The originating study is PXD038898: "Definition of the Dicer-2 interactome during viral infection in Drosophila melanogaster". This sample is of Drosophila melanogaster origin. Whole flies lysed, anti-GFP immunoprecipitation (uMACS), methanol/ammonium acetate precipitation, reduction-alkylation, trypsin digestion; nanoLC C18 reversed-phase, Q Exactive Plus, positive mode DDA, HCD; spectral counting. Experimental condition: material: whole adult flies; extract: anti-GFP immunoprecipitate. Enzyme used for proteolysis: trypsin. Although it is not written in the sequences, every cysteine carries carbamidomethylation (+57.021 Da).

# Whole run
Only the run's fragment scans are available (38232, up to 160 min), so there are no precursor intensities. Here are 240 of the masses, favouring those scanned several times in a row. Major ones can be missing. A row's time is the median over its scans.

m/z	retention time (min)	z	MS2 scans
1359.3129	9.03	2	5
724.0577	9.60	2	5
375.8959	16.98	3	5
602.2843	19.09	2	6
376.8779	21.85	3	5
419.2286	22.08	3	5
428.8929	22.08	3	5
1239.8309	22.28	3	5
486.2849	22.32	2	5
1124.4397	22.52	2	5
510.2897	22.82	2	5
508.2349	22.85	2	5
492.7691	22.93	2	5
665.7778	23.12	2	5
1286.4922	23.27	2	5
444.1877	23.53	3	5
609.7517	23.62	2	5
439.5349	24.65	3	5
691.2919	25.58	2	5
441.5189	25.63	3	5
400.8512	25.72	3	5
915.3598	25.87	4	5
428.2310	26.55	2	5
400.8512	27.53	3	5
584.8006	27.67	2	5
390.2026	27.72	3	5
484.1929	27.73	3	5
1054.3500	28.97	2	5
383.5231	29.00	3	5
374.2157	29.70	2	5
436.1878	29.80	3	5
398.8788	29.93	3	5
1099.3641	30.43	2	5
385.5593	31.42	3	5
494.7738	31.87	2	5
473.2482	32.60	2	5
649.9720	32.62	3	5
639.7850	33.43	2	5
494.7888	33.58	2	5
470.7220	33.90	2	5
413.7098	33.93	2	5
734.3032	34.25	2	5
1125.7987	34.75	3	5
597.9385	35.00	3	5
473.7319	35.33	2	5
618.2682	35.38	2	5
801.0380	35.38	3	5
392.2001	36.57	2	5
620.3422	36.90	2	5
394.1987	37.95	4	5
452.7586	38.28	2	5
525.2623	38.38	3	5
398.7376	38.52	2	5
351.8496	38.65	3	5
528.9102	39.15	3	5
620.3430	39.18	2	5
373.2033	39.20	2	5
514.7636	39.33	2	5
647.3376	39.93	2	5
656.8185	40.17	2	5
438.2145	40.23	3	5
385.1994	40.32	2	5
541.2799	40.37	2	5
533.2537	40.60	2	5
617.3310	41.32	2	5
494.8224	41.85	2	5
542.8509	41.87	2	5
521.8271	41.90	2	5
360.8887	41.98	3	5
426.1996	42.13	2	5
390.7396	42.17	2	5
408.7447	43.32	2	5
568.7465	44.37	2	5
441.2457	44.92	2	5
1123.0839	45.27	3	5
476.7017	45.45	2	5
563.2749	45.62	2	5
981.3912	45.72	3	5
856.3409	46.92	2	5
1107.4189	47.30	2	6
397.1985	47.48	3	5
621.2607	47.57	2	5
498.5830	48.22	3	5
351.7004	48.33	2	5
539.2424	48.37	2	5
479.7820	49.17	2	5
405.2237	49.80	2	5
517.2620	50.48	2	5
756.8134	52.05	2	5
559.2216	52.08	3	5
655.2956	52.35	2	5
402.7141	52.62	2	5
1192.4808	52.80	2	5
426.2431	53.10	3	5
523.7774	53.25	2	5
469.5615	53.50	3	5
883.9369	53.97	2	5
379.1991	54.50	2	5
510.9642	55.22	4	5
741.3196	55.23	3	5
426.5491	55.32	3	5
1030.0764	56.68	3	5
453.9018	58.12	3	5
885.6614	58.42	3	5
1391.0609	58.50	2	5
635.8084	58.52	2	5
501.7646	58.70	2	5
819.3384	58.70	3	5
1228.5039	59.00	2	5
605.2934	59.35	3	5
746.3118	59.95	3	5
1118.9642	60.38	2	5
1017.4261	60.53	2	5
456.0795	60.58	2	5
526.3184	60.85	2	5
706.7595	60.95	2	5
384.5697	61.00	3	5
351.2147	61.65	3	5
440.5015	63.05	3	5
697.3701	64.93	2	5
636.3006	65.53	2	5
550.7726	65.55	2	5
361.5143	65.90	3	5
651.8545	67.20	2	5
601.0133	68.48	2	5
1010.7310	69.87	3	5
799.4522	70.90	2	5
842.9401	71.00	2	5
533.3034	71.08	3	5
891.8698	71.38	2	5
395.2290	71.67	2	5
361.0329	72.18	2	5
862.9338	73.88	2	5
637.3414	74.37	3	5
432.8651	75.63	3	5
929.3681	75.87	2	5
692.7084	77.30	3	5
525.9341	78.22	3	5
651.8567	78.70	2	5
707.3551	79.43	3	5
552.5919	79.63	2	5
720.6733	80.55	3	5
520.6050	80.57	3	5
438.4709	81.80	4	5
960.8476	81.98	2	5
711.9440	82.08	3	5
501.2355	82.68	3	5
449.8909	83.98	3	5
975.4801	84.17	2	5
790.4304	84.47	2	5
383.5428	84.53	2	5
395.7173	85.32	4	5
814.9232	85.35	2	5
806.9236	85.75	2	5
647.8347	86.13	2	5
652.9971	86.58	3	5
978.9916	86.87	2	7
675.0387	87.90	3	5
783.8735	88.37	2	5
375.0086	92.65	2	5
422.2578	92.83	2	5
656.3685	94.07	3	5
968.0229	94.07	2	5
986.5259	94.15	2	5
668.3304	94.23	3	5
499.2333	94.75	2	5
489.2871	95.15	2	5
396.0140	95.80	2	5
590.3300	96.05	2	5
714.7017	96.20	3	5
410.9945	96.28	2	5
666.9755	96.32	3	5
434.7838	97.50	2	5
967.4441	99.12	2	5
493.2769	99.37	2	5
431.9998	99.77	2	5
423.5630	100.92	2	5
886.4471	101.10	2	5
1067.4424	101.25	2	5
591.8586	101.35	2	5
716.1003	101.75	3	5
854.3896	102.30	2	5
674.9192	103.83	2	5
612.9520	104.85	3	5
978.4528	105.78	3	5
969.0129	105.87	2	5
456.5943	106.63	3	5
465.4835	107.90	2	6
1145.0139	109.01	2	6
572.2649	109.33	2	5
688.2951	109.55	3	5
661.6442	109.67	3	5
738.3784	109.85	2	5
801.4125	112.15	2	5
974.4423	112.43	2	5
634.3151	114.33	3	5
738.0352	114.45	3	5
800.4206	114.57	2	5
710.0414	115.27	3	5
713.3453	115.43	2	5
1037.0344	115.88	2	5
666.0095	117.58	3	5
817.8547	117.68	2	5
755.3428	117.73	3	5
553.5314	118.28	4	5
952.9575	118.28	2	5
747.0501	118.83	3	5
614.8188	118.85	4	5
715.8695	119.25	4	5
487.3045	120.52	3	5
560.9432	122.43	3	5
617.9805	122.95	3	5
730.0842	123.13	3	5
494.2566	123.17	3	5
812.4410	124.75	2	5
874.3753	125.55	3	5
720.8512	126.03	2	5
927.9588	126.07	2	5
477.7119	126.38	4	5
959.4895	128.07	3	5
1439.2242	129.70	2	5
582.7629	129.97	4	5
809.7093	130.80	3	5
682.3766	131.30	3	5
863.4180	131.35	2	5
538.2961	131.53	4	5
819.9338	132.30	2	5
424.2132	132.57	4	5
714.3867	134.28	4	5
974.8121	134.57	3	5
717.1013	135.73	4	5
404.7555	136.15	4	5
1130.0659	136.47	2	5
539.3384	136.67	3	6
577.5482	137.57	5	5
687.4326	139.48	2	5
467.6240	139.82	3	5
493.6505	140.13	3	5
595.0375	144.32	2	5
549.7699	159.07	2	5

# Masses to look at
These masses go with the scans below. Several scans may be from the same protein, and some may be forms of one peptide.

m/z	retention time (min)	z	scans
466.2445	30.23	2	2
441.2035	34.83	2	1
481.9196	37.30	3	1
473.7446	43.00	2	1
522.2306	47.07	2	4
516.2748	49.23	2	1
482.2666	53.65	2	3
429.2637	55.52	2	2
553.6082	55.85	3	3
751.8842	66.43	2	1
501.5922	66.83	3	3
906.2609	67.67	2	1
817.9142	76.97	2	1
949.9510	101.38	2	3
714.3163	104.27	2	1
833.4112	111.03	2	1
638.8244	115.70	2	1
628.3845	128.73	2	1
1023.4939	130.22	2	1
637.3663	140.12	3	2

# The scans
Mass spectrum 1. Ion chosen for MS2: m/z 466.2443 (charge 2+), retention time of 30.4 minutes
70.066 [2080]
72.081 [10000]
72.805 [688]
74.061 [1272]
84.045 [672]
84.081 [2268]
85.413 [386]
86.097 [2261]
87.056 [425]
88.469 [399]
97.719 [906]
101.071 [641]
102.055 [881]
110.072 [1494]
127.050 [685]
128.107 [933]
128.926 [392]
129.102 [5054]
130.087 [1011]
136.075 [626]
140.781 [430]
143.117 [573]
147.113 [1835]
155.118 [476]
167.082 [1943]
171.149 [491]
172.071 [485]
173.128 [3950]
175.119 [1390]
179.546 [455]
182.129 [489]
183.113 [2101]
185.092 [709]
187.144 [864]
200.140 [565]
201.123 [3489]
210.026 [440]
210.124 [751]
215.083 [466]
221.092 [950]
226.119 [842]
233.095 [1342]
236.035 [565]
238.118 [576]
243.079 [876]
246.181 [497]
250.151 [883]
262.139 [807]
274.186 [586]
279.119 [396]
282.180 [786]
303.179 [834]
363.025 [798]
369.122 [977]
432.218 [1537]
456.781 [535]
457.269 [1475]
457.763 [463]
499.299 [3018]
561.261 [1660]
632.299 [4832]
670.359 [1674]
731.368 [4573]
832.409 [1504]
Shortlist:
  VTVAEEGAR (99%)
From: Phosphate carrier protein, mitochondrial (Mpcp2, Q9XZE4)
Interpreted peaks: 72.081 = Imm-V, 74.061 = Imm-T, 84.045 = Imm-E-H2O, 102.055 = Imm-E, 173.128 = a2, 175.119 = y1, 183.113 = b2-H2O, 201.123 = b2, 282.180 = b3-H2O, 303.179 = y3, 432.218 = y4, 561.261 = y5, 632.299 = y6, 731.368 = y7, 832.409 = y8

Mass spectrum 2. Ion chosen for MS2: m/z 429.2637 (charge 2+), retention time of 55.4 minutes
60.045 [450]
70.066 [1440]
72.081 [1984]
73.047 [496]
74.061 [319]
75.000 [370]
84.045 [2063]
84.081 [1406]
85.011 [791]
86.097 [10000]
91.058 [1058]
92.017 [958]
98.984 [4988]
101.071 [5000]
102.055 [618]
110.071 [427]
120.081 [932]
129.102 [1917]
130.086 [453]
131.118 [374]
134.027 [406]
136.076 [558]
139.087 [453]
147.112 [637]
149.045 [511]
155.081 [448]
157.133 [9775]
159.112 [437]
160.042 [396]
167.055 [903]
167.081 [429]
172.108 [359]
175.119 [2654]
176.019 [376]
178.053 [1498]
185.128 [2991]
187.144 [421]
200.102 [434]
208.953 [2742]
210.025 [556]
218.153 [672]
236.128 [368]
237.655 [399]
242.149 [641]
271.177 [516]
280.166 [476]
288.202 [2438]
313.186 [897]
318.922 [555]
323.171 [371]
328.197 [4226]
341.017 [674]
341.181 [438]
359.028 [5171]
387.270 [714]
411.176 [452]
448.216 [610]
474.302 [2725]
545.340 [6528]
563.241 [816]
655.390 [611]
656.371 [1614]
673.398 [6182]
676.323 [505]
Shortlist:
  ALQASVLR (99%)
From: Fructose-bisphosphate aldolase (Ald1, P07764)
Interpreted peaks: 60.045 = Imm-S, 72.081 = Imm-V, 84.045 = Imm-Q-NH3, 86.097 = Imm-L/I, 101.071 = Imm-Q, 157.133 = a2, 172.108 = internal-QA-CO, 175.119 = y1, 185.128 = b2, 200.102 = internal-QA, 237.655 = y4^2+, 242.149 = internal-LQ, 271.177 = y2-NH3, 288.202 = y2, 313.186 = b3, 328.197 = y6-H2O^2+, 387.270 = y3, 474.302 = y4, 545.340 = y5, 655.390 = y6-H2O, 656.371 = y6-NH3, 673.398 = y6

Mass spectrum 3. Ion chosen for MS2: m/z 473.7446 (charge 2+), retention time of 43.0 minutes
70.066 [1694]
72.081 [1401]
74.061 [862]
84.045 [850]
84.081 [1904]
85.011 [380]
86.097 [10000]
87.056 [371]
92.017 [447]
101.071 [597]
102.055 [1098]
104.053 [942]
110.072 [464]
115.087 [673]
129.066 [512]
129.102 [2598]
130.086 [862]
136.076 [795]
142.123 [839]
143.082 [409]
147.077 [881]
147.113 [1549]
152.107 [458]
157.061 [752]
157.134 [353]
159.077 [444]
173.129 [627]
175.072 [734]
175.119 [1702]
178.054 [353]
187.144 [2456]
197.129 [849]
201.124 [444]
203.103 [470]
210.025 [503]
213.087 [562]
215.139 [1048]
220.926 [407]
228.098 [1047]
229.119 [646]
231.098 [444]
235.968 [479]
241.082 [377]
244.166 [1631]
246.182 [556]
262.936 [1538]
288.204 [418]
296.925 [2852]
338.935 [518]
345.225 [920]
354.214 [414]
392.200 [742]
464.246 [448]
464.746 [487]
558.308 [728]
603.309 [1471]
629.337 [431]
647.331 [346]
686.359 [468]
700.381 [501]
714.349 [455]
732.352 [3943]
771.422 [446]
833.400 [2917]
Shortlist:
  LTEEEGLR (95%)
From: Cuticular protein 49Ab (Cpr49Ab, A1Z8Y3)
Interpreted peaks: 74.061 = Imm-T, 84.045 = Imm-E-H2O, 86.097 = Imm-L/I, 102.055 = Imm-E, 175.119 = y1, 187.144 = a2, 197.129 = b2-H2O, 215.139 = b2, 288.204 = y2, 345.225 = y3, 603.309 = y5, 714.349 = y6-H2O, 732.352 = y6, 833.400 = y7

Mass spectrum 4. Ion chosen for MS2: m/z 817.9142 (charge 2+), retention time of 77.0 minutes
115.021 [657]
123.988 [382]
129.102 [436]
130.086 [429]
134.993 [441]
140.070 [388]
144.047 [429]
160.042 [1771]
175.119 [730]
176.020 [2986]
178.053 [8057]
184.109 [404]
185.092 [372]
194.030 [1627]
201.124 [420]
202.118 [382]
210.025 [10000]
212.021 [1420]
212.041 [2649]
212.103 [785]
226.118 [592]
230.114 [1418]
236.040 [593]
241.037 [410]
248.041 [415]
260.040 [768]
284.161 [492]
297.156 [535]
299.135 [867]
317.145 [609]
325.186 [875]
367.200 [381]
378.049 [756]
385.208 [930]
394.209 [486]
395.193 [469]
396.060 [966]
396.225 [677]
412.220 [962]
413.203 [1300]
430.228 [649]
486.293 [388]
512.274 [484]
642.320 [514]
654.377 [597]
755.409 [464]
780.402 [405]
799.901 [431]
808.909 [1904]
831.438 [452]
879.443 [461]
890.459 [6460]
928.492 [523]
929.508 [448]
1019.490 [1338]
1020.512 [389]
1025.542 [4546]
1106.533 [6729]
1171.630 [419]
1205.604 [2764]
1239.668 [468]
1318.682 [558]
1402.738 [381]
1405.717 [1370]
Shortlist:
  QTSLVSEPSTSTLER (99%)
From: Protein partner of snf, isoform B (pps, A0A0B4K6G3)
Interpreted peaks: 175.119 = y1, 202.118 = a2, 212.103 = b2-H2O, 230.114 = b2, 299.135 = b3-H2O, 317.145 = b3, 412.220 = b4-H2O, 413.203 = b4-NH3, 430.228 = b4, 512.274 = b5-NH3, 808.909 = precursor-H2O^2+, 890.459 = y8, 1019.490 = y9, 1106.533 = y10, 1205.604 = y11, 1318.682 = y12, 1405.717 = y13

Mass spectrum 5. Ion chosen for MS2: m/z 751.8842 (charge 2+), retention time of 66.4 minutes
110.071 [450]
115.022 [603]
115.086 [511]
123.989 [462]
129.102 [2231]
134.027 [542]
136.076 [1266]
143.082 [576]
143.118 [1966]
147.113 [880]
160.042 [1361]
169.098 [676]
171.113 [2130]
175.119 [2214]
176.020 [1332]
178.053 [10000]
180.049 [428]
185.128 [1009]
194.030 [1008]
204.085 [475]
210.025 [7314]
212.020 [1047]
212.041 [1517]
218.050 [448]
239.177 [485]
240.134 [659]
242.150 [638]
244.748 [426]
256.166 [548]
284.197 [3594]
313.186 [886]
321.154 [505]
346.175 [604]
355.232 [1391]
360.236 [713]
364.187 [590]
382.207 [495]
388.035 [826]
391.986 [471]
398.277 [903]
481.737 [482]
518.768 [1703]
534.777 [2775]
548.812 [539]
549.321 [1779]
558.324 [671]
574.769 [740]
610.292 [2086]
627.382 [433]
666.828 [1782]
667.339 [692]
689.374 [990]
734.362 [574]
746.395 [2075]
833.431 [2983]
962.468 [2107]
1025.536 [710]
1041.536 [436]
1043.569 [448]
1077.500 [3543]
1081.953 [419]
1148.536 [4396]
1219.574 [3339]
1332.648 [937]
Shortlist:
  GILAADESGPTMGKR (99%)
From: Fructose-bisphosphate aldolase (Ald1, P07764)
Interpreted peaks: 115.086 = internal-AA-CO, 143.082 = internal-AA, 143.118 = a2, 171.113 = b2, 175.119 = y1, 185.128 = internal-LA, 256.166 = internal-LAA, 284.197 = b3, 355.232 = b4, 360.236 = y3, 481.737 = y9^2+, 574.769 = y11^2+, 610.292 = y12^2+, 666.828 = y13^2+, 689.374 = y6, 746.395 = y7, 833.431 = y8, 962.468 = y9, 1077.500 = y10, 1148.536 = y11, 1219.574 = y12, 1332.648 = y13

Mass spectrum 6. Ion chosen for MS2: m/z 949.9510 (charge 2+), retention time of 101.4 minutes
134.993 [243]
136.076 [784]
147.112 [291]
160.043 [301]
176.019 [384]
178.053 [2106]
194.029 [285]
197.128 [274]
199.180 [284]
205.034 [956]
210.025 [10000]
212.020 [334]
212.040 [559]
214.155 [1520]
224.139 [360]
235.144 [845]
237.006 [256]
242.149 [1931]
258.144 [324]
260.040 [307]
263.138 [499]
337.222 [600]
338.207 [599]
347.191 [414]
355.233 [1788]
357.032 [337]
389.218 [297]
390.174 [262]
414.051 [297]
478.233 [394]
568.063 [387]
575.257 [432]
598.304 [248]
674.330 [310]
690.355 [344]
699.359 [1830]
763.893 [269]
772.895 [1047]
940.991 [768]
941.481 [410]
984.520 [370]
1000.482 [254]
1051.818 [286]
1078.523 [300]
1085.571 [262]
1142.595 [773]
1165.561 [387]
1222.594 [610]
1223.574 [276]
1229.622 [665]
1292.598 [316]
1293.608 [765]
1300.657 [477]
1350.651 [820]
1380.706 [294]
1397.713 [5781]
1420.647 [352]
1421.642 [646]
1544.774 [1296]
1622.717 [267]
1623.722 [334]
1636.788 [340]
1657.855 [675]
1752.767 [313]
Shortlist:
  YVAGSAGAGSGSLFVANHAY (90%)
From: Fructose-bisphosphate aldolase (Ald1, P07764)
Interpreted peaks: 136.076 = Imm-Y, 235.144 = a2, 263.138 = b2, 390.174 = y3, 478.233 = b5, 575.257 = y5, 674.330 = y6, 1078.523 = b13, 1165.561 = y11, 1222.594 = y12, 1293.608 = y13, 1350.651 = y14, 1636.788 = y18
Looks chimeric with: QIIFPASGTSSVLSQHAR (2+), giving 242.149 = b2, 355.233 = b3, 598.304 = y5, 1085.571 = y10, 1142.595 = y11, 1229.622 = y12, 1397.713 = y14

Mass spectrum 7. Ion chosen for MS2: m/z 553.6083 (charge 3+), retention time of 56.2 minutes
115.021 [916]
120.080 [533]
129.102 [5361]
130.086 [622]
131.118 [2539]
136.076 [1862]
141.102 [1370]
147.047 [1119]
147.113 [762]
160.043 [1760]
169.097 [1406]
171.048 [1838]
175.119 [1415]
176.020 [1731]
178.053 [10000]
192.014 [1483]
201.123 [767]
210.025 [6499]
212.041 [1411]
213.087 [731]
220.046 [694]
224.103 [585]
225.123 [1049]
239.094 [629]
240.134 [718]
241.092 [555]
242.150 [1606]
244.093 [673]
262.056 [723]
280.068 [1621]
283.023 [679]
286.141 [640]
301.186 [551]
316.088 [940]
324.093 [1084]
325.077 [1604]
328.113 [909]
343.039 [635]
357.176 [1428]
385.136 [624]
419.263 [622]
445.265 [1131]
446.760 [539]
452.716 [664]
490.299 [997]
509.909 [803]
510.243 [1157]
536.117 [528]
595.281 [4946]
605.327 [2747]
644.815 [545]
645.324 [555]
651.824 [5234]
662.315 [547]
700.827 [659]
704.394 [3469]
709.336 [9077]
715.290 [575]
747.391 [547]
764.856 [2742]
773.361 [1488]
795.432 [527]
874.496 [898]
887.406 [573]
Shortlist:
  LQDIGVENTEDNRR (99%)
From: Fructose-bisphosphate aldolase (Ald1, P07764)
Interpreted peaks: 175.119 = y1, 225.123 = b2-NH3, 242.150 = b2, 286.141 = internal-DIG, 357.176 = b3, 445.265 = y3, 452.716 = y7^2+, 595.281 = y10^2+, 651.824 = y11^2+, 700.827 = y12-NH3^2+, 709.336 = y12^2+, 764.856 = y13-NH3^2+, 773.361 = y13^2+
Looks chimeric with: APAAKPATSAGPDDSGIVDASGKK (4+), giving 147.113 = y1, 169.097 = b2, 240.134 = b3, 419.263 = y4, 490.299 = y5, 605.327 = y6, 704.394 = y7, 795.432 = b9, 874.496 = y9

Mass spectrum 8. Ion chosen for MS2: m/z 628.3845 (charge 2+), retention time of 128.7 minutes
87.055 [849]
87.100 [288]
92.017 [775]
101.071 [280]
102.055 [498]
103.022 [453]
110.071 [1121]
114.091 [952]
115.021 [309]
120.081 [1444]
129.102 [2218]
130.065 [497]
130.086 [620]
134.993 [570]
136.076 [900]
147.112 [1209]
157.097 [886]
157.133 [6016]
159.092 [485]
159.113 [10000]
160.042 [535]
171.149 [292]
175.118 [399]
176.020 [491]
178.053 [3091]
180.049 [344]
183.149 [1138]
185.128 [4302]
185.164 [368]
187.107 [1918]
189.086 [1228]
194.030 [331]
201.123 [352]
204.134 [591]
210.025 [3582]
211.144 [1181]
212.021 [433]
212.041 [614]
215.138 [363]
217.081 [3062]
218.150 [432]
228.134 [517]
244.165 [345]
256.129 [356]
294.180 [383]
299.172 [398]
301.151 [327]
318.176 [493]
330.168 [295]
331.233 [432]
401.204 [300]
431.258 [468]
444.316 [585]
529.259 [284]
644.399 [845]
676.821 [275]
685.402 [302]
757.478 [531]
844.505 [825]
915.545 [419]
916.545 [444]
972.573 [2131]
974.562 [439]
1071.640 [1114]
Shortlist:
  AIVGASLAEILAK (99%)
From: Large ribosomal subunit protein eL24 (RpL24, Q9VJY6)
Interpreted peaks: 102.055 = Imm-E, 129.102 = y1-H2O, 130.086 = y1-NH3, 147.112 = y1, 157.133 = a2, 185.128 = b2, 201.123 = y2-NH3, 218.150 = y2, 228.134 = internal-VGA, 331.233 = y3, 401.204 = internal-SLAE, 444.316 = y4, 644.399 = y6, 757.478 = y7, 844.505 = y8, 915.545 = y9, 916.545 = y9 isotope, 972.573 = y10, 1071.640 = y11

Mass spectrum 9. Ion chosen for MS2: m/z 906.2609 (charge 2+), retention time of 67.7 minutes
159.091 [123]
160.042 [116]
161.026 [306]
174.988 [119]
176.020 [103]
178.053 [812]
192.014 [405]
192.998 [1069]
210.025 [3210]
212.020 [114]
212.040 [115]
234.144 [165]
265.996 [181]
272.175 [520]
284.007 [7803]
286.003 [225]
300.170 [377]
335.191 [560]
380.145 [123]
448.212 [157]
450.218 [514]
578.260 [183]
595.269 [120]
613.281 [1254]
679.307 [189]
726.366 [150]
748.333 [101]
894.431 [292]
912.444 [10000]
Shortlist: no peptide assigned

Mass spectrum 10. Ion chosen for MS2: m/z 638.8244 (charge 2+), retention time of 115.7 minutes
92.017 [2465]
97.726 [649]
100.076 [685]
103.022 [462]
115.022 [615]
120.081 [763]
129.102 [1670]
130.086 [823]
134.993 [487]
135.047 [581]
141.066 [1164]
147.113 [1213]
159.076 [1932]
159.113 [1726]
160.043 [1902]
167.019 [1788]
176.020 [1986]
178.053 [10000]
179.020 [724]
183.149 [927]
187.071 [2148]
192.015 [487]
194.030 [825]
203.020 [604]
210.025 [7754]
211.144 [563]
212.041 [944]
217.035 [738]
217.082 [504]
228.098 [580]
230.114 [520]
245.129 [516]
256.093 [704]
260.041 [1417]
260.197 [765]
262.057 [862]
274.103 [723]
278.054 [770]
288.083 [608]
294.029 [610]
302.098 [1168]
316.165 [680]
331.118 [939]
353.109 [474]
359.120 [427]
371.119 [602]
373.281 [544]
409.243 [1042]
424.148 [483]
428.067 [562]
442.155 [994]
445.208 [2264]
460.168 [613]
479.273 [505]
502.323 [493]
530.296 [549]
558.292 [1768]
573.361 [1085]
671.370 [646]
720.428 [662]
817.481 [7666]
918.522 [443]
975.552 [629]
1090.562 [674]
Shortlist:
  ADDGTPFAEILK (99%)
From: Fructose-bisphosphate aldolase (Ald1, P07764)
Interpreted peaks: 120.081 = Imm-F, 129.102 = y1-H2O, 130.086 = y1-NH3, 147.113 = y1, 159.076 = a2, 187.071 = b2, 260.197 = y2, 274.103 = a3, 288.083 = internal-DDG, 302.098 = b3, 316.165 = internal-PFA, 359.120 = b4, 373.281 = y3, 409.243 = y7^2+, 442.155 = b5-H2O, 445.208 = internal-PFAE, 460.168 = b5, 479.273 = y9-H2O^2+, 502.323 = y4, 558.292 = internal-PFAEI, 573.361 = y5, 720.428 = y6, 817.481 = y7, 918.522 = y8, 975.552 = y9

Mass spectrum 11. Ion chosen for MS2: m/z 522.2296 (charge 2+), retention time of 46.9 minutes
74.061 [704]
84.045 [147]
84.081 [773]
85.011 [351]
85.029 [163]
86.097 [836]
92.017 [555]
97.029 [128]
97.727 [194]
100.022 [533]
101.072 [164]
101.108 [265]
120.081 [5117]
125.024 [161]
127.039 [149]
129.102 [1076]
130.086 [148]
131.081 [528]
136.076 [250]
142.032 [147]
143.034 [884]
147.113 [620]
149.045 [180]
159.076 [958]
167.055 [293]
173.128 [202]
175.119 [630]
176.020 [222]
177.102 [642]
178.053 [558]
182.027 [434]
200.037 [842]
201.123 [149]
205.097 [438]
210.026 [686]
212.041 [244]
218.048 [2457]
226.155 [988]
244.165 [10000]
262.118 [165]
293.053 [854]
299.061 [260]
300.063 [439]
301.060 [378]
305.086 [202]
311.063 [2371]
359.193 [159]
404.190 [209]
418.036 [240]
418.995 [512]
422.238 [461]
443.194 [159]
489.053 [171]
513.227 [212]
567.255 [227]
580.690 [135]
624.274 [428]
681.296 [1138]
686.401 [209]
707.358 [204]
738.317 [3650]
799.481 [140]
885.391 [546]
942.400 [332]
Shortlist:
  TGFGGGYNDR (99%)
From: Zinc finger Ran-binding domain-containing protein 2 (Dmel\CG3732, Q9W230)
Interpreted peaks: 74.061 = a1, 120.081 = Imm-F, 131.081 = a2, 136.076 = Imm-Y, 159.076 = b2, 175.119 = y1, 262.118 = internal-GFG, 404.190 = y3, 443.194 = y8^2+, 513.227 = precursor-H2O^2+, 567.255 = y4, 624.274 = y5, 681.296 = y6, 738.317 = y7, 885.391 = y8, 942.400 = y9

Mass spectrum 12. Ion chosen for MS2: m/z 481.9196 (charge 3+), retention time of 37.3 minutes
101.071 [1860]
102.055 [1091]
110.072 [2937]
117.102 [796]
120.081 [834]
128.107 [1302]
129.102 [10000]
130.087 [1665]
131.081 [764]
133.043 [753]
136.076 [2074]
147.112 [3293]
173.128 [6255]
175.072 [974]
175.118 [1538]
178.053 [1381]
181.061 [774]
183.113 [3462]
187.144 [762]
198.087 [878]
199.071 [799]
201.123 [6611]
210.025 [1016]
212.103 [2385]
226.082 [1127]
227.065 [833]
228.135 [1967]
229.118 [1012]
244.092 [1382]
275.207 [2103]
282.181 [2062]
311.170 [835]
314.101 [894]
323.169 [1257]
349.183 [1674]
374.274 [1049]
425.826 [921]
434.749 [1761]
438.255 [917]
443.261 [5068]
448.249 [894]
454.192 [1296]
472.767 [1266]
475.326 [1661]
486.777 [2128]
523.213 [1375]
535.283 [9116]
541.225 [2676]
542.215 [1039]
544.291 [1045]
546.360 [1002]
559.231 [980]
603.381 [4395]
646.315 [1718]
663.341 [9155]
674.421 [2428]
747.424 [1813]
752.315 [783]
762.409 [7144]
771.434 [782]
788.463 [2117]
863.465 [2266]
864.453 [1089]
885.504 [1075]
Shortlist:
  QDIDSPNAGATVKK (99%)
From: Heterogeneous nuclear ribonucleoprotein A1 (Hrb98DE, P07909)
Interpreted peaks: 101.071 = a1, 129.102 = y1-H2O, 130.087 = y1-NH3, 147.112 = y1, 226.082 = b2-H2O, 227.065 = b2-NH3, 244.092 = b2, 275.207 = y2, 374.274 = y3, 434.749 = y9-NH3^2+, 443.261 = y9^2+, 454.192 = b4-H2O, 475.326 = y4, 486.777 = y10^2+, 535.283 = y11-H2O^2+, 541.225 = b5-H2O, 542.215 = b5-NH3, 544.291 = y11^2+, 546.360 = y5, 559.231 = b5, 603.381 = y6, 674.421 = y7, 752.315 = b7-H2O, 771.434 = y8-NH3, 788.463 = y8, 885.504 = y9

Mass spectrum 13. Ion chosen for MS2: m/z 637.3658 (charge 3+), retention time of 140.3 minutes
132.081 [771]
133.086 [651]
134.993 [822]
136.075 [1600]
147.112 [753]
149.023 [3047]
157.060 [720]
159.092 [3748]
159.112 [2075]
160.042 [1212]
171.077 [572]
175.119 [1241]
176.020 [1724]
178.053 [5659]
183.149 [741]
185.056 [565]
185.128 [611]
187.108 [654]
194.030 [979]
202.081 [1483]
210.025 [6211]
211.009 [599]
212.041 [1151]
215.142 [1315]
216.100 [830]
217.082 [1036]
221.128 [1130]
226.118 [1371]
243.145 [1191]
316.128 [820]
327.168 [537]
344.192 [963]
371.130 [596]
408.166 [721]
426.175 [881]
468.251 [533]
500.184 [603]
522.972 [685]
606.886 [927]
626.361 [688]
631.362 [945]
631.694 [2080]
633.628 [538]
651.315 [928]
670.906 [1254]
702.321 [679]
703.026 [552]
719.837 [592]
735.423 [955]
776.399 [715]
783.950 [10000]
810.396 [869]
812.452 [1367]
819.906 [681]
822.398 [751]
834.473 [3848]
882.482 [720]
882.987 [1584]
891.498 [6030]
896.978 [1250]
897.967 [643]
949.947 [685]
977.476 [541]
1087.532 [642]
Shortlist:
  KNTPEEIALATVQALRR (90%)
From: Fructose-bisphosphate aldolase (Ald1, P07764)
Interpreted peaks: 175.119 = y1, 221.128 = b4^2+, 226.118 = b2-NH3, 243.145 = b2, 327.168 = b3-NH3, 344.192 = b3, 522.972 = y14^3+, 631.362 = precursor-H2O^3+, 631.694 = precursor-NH3^3+, 670.906 = y12^2+, 735.423 = y13^2+, 783.950 = y14^2+, 834.473 = y15^2+, 882.482 = y16-H2O^2+, 882.987 = y16-NH3^2+, 891.498 = y16^2+

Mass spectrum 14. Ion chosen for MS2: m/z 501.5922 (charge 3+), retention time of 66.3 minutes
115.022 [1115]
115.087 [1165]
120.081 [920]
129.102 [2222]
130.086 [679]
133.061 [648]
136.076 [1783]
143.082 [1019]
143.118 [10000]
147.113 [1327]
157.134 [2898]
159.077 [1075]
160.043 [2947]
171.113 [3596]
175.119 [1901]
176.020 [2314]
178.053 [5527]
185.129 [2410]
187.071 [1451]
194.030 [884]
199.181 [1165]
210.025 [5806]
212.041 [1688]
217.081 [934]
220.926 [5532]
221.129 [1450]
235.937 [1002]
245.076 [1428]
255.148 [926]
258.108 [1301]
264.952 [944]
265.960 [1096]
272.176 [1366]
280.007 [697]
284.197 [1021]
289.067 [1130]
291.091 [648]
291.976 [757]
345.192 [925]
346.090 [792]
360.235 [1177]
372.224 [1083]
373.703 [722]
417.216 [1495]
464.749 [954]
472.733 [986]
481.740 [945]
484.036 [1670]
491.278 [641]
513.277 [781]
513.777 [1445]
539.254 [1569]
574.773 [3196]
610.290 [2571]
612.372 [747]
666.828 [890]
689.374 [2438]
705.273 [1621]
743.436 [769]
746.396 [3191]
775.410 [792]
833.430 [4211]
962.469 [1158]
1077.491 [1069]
The same neutral mass as scan 5, in a different charge state and at about the same time. Shared peaks include that scan's y7, y8, y9, y9^2+, y10, y11^2+, y12^2+ and y13^2+.
Shortlist:
  GILAADESGPTMGKR (99%)
From: Fructose-bisphosphate aldolase (Ald1, P07764)
Interpreted peaks: 143.118 = a2, 171.113 = b2, 175.119 = y1, 258.108 = internal-AAD, 284.197 = b3, 345.192 = y6^2+, 360.235 = y3, 373.703 = y7^2+, 417.216 = y8^2+, 472.733 = y9-H2O^2+, 481.740 = y9^2+, 491.278 = y4, 539.254 = y10^2+, 574.773 = y11^2+, 610.290 = y12^2+, 666.828 = y13^2+, 689.374 = y6, 746.396 = y7, 833.430 = y8, 962.469 = y9, 1077.491 = y10

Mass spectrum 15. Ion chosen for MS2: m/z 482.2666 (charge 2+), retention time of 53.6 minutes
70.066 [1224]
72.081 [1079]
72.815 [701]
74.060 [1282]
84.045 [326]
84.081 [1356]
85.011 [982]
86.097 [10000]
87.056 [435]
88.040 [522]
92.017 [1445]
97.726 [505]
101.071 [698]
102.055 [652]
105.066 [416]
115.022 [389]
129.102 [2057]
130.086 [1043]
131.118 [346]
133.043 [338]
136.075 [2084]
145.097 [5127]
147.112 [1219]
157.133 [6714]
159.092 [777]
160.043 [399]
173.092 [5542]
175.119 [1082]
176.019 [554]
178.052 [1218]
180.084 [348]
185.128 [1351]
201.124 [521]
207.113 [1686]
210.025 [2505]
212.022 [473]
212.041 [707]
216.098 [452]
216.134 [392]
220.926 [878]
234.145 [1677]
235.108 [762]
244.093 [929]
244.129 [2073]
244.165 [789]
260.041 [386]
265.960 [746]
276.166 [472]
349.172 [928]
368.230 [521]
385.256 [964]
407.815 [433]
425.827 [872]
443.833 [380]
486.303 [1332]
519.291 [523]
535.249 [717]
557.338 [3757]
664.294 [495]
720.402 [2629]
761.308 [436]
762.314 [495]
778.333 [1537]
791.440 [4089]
Shortlist:
  TAAYATPLR (99%)
From: Ccp84Ae (Ccp84Ae, O97062)
Interpreted peaks: 70.066 = Imm-P, 74.060 = a1, 86.097 = Imm-L/I, 136.075 = Imm-Y, 145.097 = a2, 173.092 = b2, 175.119 = y1, 207.113 = internal-AY-CO, 216.134 = a3, 235.108 = internal-AY, 244.129 = b3, 368.230 = y3-NH3, 385.256 = y3, 486.303 = y4, 557.338 = y5, 720.402 = y6, 791.440 = y7
Looks chimeric with: ALNEWDSK (2+), giving 147.112 = y1, 185.128 = b2, 234.145 = y2, 349.172 = y3, 535.249 = y4, 664.294 = y5, 778.333 = y6

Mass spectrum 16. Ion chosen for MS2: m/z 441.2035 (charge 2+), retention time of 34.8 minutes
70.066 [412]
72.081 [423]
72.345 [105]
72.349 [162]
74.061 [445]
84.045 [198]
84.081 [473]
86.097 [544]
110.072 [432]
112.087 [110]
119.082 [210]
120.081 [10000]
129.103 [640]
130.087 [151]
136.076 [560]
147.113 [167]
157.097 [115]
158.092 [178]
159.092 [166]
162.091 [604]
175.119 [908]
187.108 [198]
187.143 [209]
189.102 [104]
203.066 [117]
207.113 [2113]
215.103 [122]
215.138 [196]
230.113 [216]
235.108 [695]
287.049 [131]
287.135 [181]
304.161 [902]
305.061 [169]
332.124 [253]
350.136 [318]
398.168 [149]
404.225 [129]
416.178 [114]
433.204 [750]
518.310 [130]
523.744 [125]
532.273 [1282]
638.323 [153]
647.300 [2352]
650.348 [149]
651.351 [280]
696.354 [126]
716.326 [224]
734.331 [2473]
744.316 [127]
Shortlist:
  FSDVEER (99%)
From: Zinc finger Ran-binding domain-containing protein 2 (Dmel\CG3732, Q9W230)
Interpreted peaks: 72.081 = Imm-V, 84.045 = Imm-E-H2O, 112.087 = Imm-R-NH3, 120.081 = Imm-F, 158.092 = y1-NH3, 175.119 = y1, 187.108 = internal-DV-CO, 203.066 = internal-SD, 207.113 = a2, 215.103 = internal-DV, 235.108 = b2, 287.135 = y2-NH3, 304.161 = y2, 332.124 = b3-H2O, 350.136 = b3, 416.178 = y3-NH3, 433.204 = y3, 532.273 = y4, 647.300 = y5, 716.326 = y6-H2O, 734.331 = y6

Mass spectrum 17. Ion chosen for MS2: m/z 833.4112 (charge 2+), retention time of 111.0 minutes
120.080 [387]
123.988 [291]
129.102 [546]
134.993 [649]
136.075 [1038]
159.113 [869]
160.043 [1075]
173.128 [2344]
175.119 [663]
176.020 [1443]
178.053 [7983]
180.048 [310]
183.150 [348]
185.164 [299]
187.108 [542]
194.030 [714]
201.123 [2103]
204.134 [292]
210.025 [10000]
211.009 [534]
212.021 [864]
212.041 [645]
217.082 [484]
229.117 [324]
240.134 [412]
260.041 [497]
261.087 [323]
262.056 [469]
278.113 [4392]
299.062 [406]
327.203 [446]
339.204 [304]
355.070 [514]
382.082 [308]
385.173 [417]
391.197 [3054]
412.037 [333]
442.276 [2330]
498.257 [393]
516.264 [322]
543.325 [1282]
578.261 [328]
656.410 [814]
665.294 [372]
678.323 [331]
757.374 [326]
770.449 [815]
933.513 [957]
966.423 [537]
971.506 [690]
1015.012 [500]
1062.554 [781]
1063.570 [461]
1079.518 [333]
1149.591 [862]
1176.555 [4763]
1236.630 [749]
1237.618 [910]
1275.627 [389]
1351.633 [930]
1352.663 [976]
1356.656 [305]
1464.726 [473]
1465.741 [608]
Shortlist:
  YNLVPISDVSGMENK (99%)
From: Replication protein A 70 kDa DNA-binding subunit (RPA1, Q24492)
Interpreted peaks: 129.102 = y1-H2O, 136.075 = Imm-Y, 261.087 = b2-NH3, 278.113 = b2, 327.203 = internal-NLV, 391.197 = b3, 578.261 = y5, 665.294 = y6, 966.423 = y9, 1079.518 = y10, 1176.555 = y11, 1275.627 = y12
Looks chimeric with: SILDSSEYNLTPAVR (2+), giving 175.119 = y1, 201.123 = b2, 442.276 = y4, 516.264 = b5, 543.325 = y5, 656.410 = y6, 770.449 = y7, 933.513 = y8, 1062.554 = y9, 1149.591 = y10, 1236.630 = y11, 1464.726 = y13

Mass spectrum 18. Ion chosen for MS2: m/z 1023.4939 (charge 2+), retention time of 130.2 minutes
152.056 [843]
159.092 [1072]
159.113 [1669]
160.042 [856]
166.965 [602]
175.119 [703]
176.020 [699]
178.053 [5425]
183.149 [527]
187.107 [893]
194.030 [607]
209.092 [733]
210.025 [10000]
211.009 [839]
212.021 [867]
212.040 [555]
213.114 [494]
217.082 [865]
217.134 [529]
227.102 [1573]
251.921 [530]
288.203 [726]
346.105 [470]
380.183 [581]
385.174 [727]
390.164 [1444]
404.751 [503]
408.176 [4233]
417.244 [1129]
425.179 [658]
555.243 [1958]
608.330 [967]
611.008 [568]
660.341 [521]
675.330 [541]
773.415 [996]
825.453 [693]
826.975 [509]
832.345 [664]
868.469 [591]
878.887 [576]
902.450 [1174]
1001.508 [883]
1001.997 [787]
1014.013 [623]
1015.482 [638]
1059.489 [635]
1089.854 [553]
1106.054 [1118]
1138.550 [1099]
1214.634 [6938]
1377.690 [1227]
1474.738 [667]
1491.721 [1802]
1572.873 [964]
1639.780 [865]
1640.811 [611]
Shortlist:
  [+42.0106]-TTYFNYPSKELQDELR (99%)
From: Fructose-bisphosphate aldolase (Ald1, P07764)
Interpreted peaks: 175.119 = y1, 227.102 = b2-H2O, 288.203 = y2, 380.183 = a3, 390.164 = b3-H2O, 408.176 = b3, 417.244 = y3, 425.179 = internal-YFN, 555.243 = b4, 660.341 = y5, 773.415 = y6, 832.345 = b6, 902.450 = y7, 1214.634 = y10, 1377.690 = y11, 1474.738 = y12-NH3, 1491.721 = y12

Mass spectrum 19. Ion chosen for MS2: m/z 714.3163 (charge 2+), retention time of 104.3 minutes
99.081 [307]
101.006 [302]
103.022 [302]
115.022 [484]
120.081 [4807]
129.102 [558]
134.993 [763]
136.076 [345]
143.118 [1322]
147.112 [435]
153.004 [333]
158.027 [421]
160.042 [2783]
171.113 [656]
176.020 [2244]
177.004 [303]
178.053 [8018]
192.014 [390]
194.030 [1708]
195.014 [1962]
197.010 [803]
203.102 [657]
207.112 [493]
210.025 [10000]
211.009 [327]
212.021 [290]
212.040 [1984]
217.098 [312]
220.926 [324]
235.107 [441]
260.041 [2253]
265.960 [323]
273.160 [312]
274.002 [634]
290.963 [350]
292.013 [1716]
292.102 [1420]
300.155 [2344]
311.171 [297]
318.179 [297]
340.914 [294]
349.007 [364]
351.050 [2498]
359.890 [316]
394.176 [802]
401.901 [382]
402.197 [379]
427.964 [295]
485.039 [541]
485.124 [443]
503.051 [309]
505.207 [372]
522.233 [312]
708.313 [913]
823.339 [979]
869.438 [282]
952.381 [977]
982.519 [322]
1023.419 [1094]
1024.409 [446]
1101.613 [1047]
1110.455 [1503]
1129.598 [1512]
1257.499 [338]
Shortlist:
  GLFSAEDWQCSK (99%)
From: Zinc finger Ran-binding domain-containing protein 2 (Dmel\CG3732, Q9W230)
Interpreted peaks: 120.081 = Imm-F, 129.102 = y1-H2O, 143.118 = a2, 147.112 = y1, 171.113 = b2, 318.179 = b3, 394.176 = y3, 505.207 = y4-NH3, 522.233 = y4, 708.313 = y5, 823.339 = y6, 952.381 = y7, 1023.419 = y8, 1110.455 = y9

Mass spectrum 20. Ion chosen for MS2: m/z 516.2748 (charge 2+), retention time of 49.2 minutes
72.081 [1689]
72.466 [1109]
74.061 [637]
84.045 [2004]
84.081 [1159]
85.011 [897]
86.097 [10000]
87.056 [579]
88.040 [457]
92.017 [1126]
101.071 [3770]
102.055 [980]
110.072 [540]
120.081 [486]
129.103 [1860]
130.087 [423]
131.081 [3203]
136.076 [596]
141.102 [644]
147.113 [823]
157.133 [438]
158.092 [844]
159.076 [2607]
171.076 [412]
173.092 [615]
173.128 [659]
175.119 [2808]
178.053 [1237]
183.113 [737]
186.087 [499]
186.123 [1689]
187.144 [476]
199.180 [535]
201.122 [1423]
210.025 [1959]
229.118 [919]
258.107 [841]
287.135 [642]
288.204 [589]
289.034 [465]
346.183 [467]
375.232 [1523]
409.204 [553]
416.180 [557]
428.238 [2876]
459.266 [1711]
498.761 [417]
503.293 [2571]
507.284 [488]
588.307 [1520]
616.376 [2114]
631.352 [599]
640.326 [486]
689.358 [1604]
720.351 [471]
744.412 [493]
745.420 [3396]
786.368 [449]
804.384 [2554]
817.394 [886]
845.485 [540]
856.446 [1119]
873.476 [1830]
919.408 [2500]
Shortlist:
  SAQELQSIR (90%)
From: CBF1-interacting co-repressor CIR N-terminal domain-containing protein (Dmel\CG6843, Q9VVU4)
Interpreted peaks: 84.045 = Imm-E-H2O, 86.097 = Imm-L/I, 101.071 = Imm-Q, 102.055 = Imm-E, 131.081 = a2, 158.092 = y1-NH3, 159.076 = b2, 173.128 = internal-SI-CO, 175.119 = y1, 183.113 = internal-SI-H2O, 201.122 = internal-SI, 258.107 = internal-QE, 287.135 = b3, 288.204 = y2, 375.232 = y3, 416.180 = b4, 428.238 = y7-H2O^2+, 503.293 = y4, 616.376 = y5, 745.420 = y6, 856.446 = y7-NH3, 873.476 = y7
Looks chimeric with: LDDTELNGR (2+), giving 229.118 = b2, 346.183 = y3, 459.266 = y4, 588.307 = y5, 689.358 = y6, 804.384 = y7, 919.408 = y8

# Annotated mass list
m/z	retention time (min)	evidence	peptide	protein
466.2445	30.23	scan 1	VTVAEEGAR	Mpcp2
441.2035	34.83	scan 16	FSDVEER	Zinc finger Ran-binding domain-containing protein 2 (Q9W230)
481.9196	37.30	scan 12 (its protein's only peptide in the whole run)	QDIDSPNAGATVKK	Hrb98DE (rests on one peptide)
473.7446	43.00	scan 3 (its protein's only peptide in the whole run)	LTEEEGLR	Cpr49Ab (rests on one peptide)
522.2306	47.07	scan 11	TGFGGGYNDR	Zinc finger Ran-binding domain-containing protein 2 (Q9W230)
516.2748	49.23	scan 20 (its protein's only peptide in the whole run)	SAQELQSIR	CBF1-interacting co-repressor CIR N-terminal domain-containing protein (Q9VVU4) (rests on one peptide)
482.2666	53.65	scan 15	TAAYATPLR	Ccp84Ae
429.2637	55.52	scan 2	ALQASVLR	Ald1
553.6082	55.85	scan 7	LQDIGVENTEDNRR	Ald1
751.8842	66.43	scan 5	GILAADESGPTMGKR	Ald1
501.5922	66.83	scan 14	GILAADESGPTMGKR	Ald1
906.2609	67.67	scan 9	unknown	-
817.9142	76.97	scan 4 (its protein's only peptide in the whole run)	QTSLVSEPSTSTLER	pps (rests on one peptide)
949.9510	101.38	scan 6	YVAGSAGAGSGSLFVANHAY	Ald1
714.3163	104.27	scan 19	GLFSAEDWQCSK	Zinc finger Ran-binding domain-containing protein 2 (Q9W230)
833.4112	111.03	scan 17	YNLVPISDVSGMENK	RPA1
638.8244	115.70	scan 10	ADDGTPFAEILK	Ald1
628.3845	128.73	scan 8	AIVGASLAEILAK	RpL24
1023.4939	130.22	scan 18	[+42.0106]-TTYFNYPSKELQDELR	Ald1
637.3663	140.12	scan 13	KNTPEEIALATVQALRR	Ald1

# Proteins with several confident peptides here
- Scans 2, 5, 6, 7, 10, 13, 14 and 18: 7 peptides of Fructose-bisphosphate aldolase (Ald1, P07764). These scans cover residues 2-17, 29-57, 88-99, 242-258, 304-311 and 342-361 of its 361 residues.
- Scans 11, 16 and 19: 3 peptides of Zinc finger Ran-binding domain-containing protein 2 (Dmel\CG3732, Q9W230). These scans cover residues 97-108 and 128-144 of its 282 residues.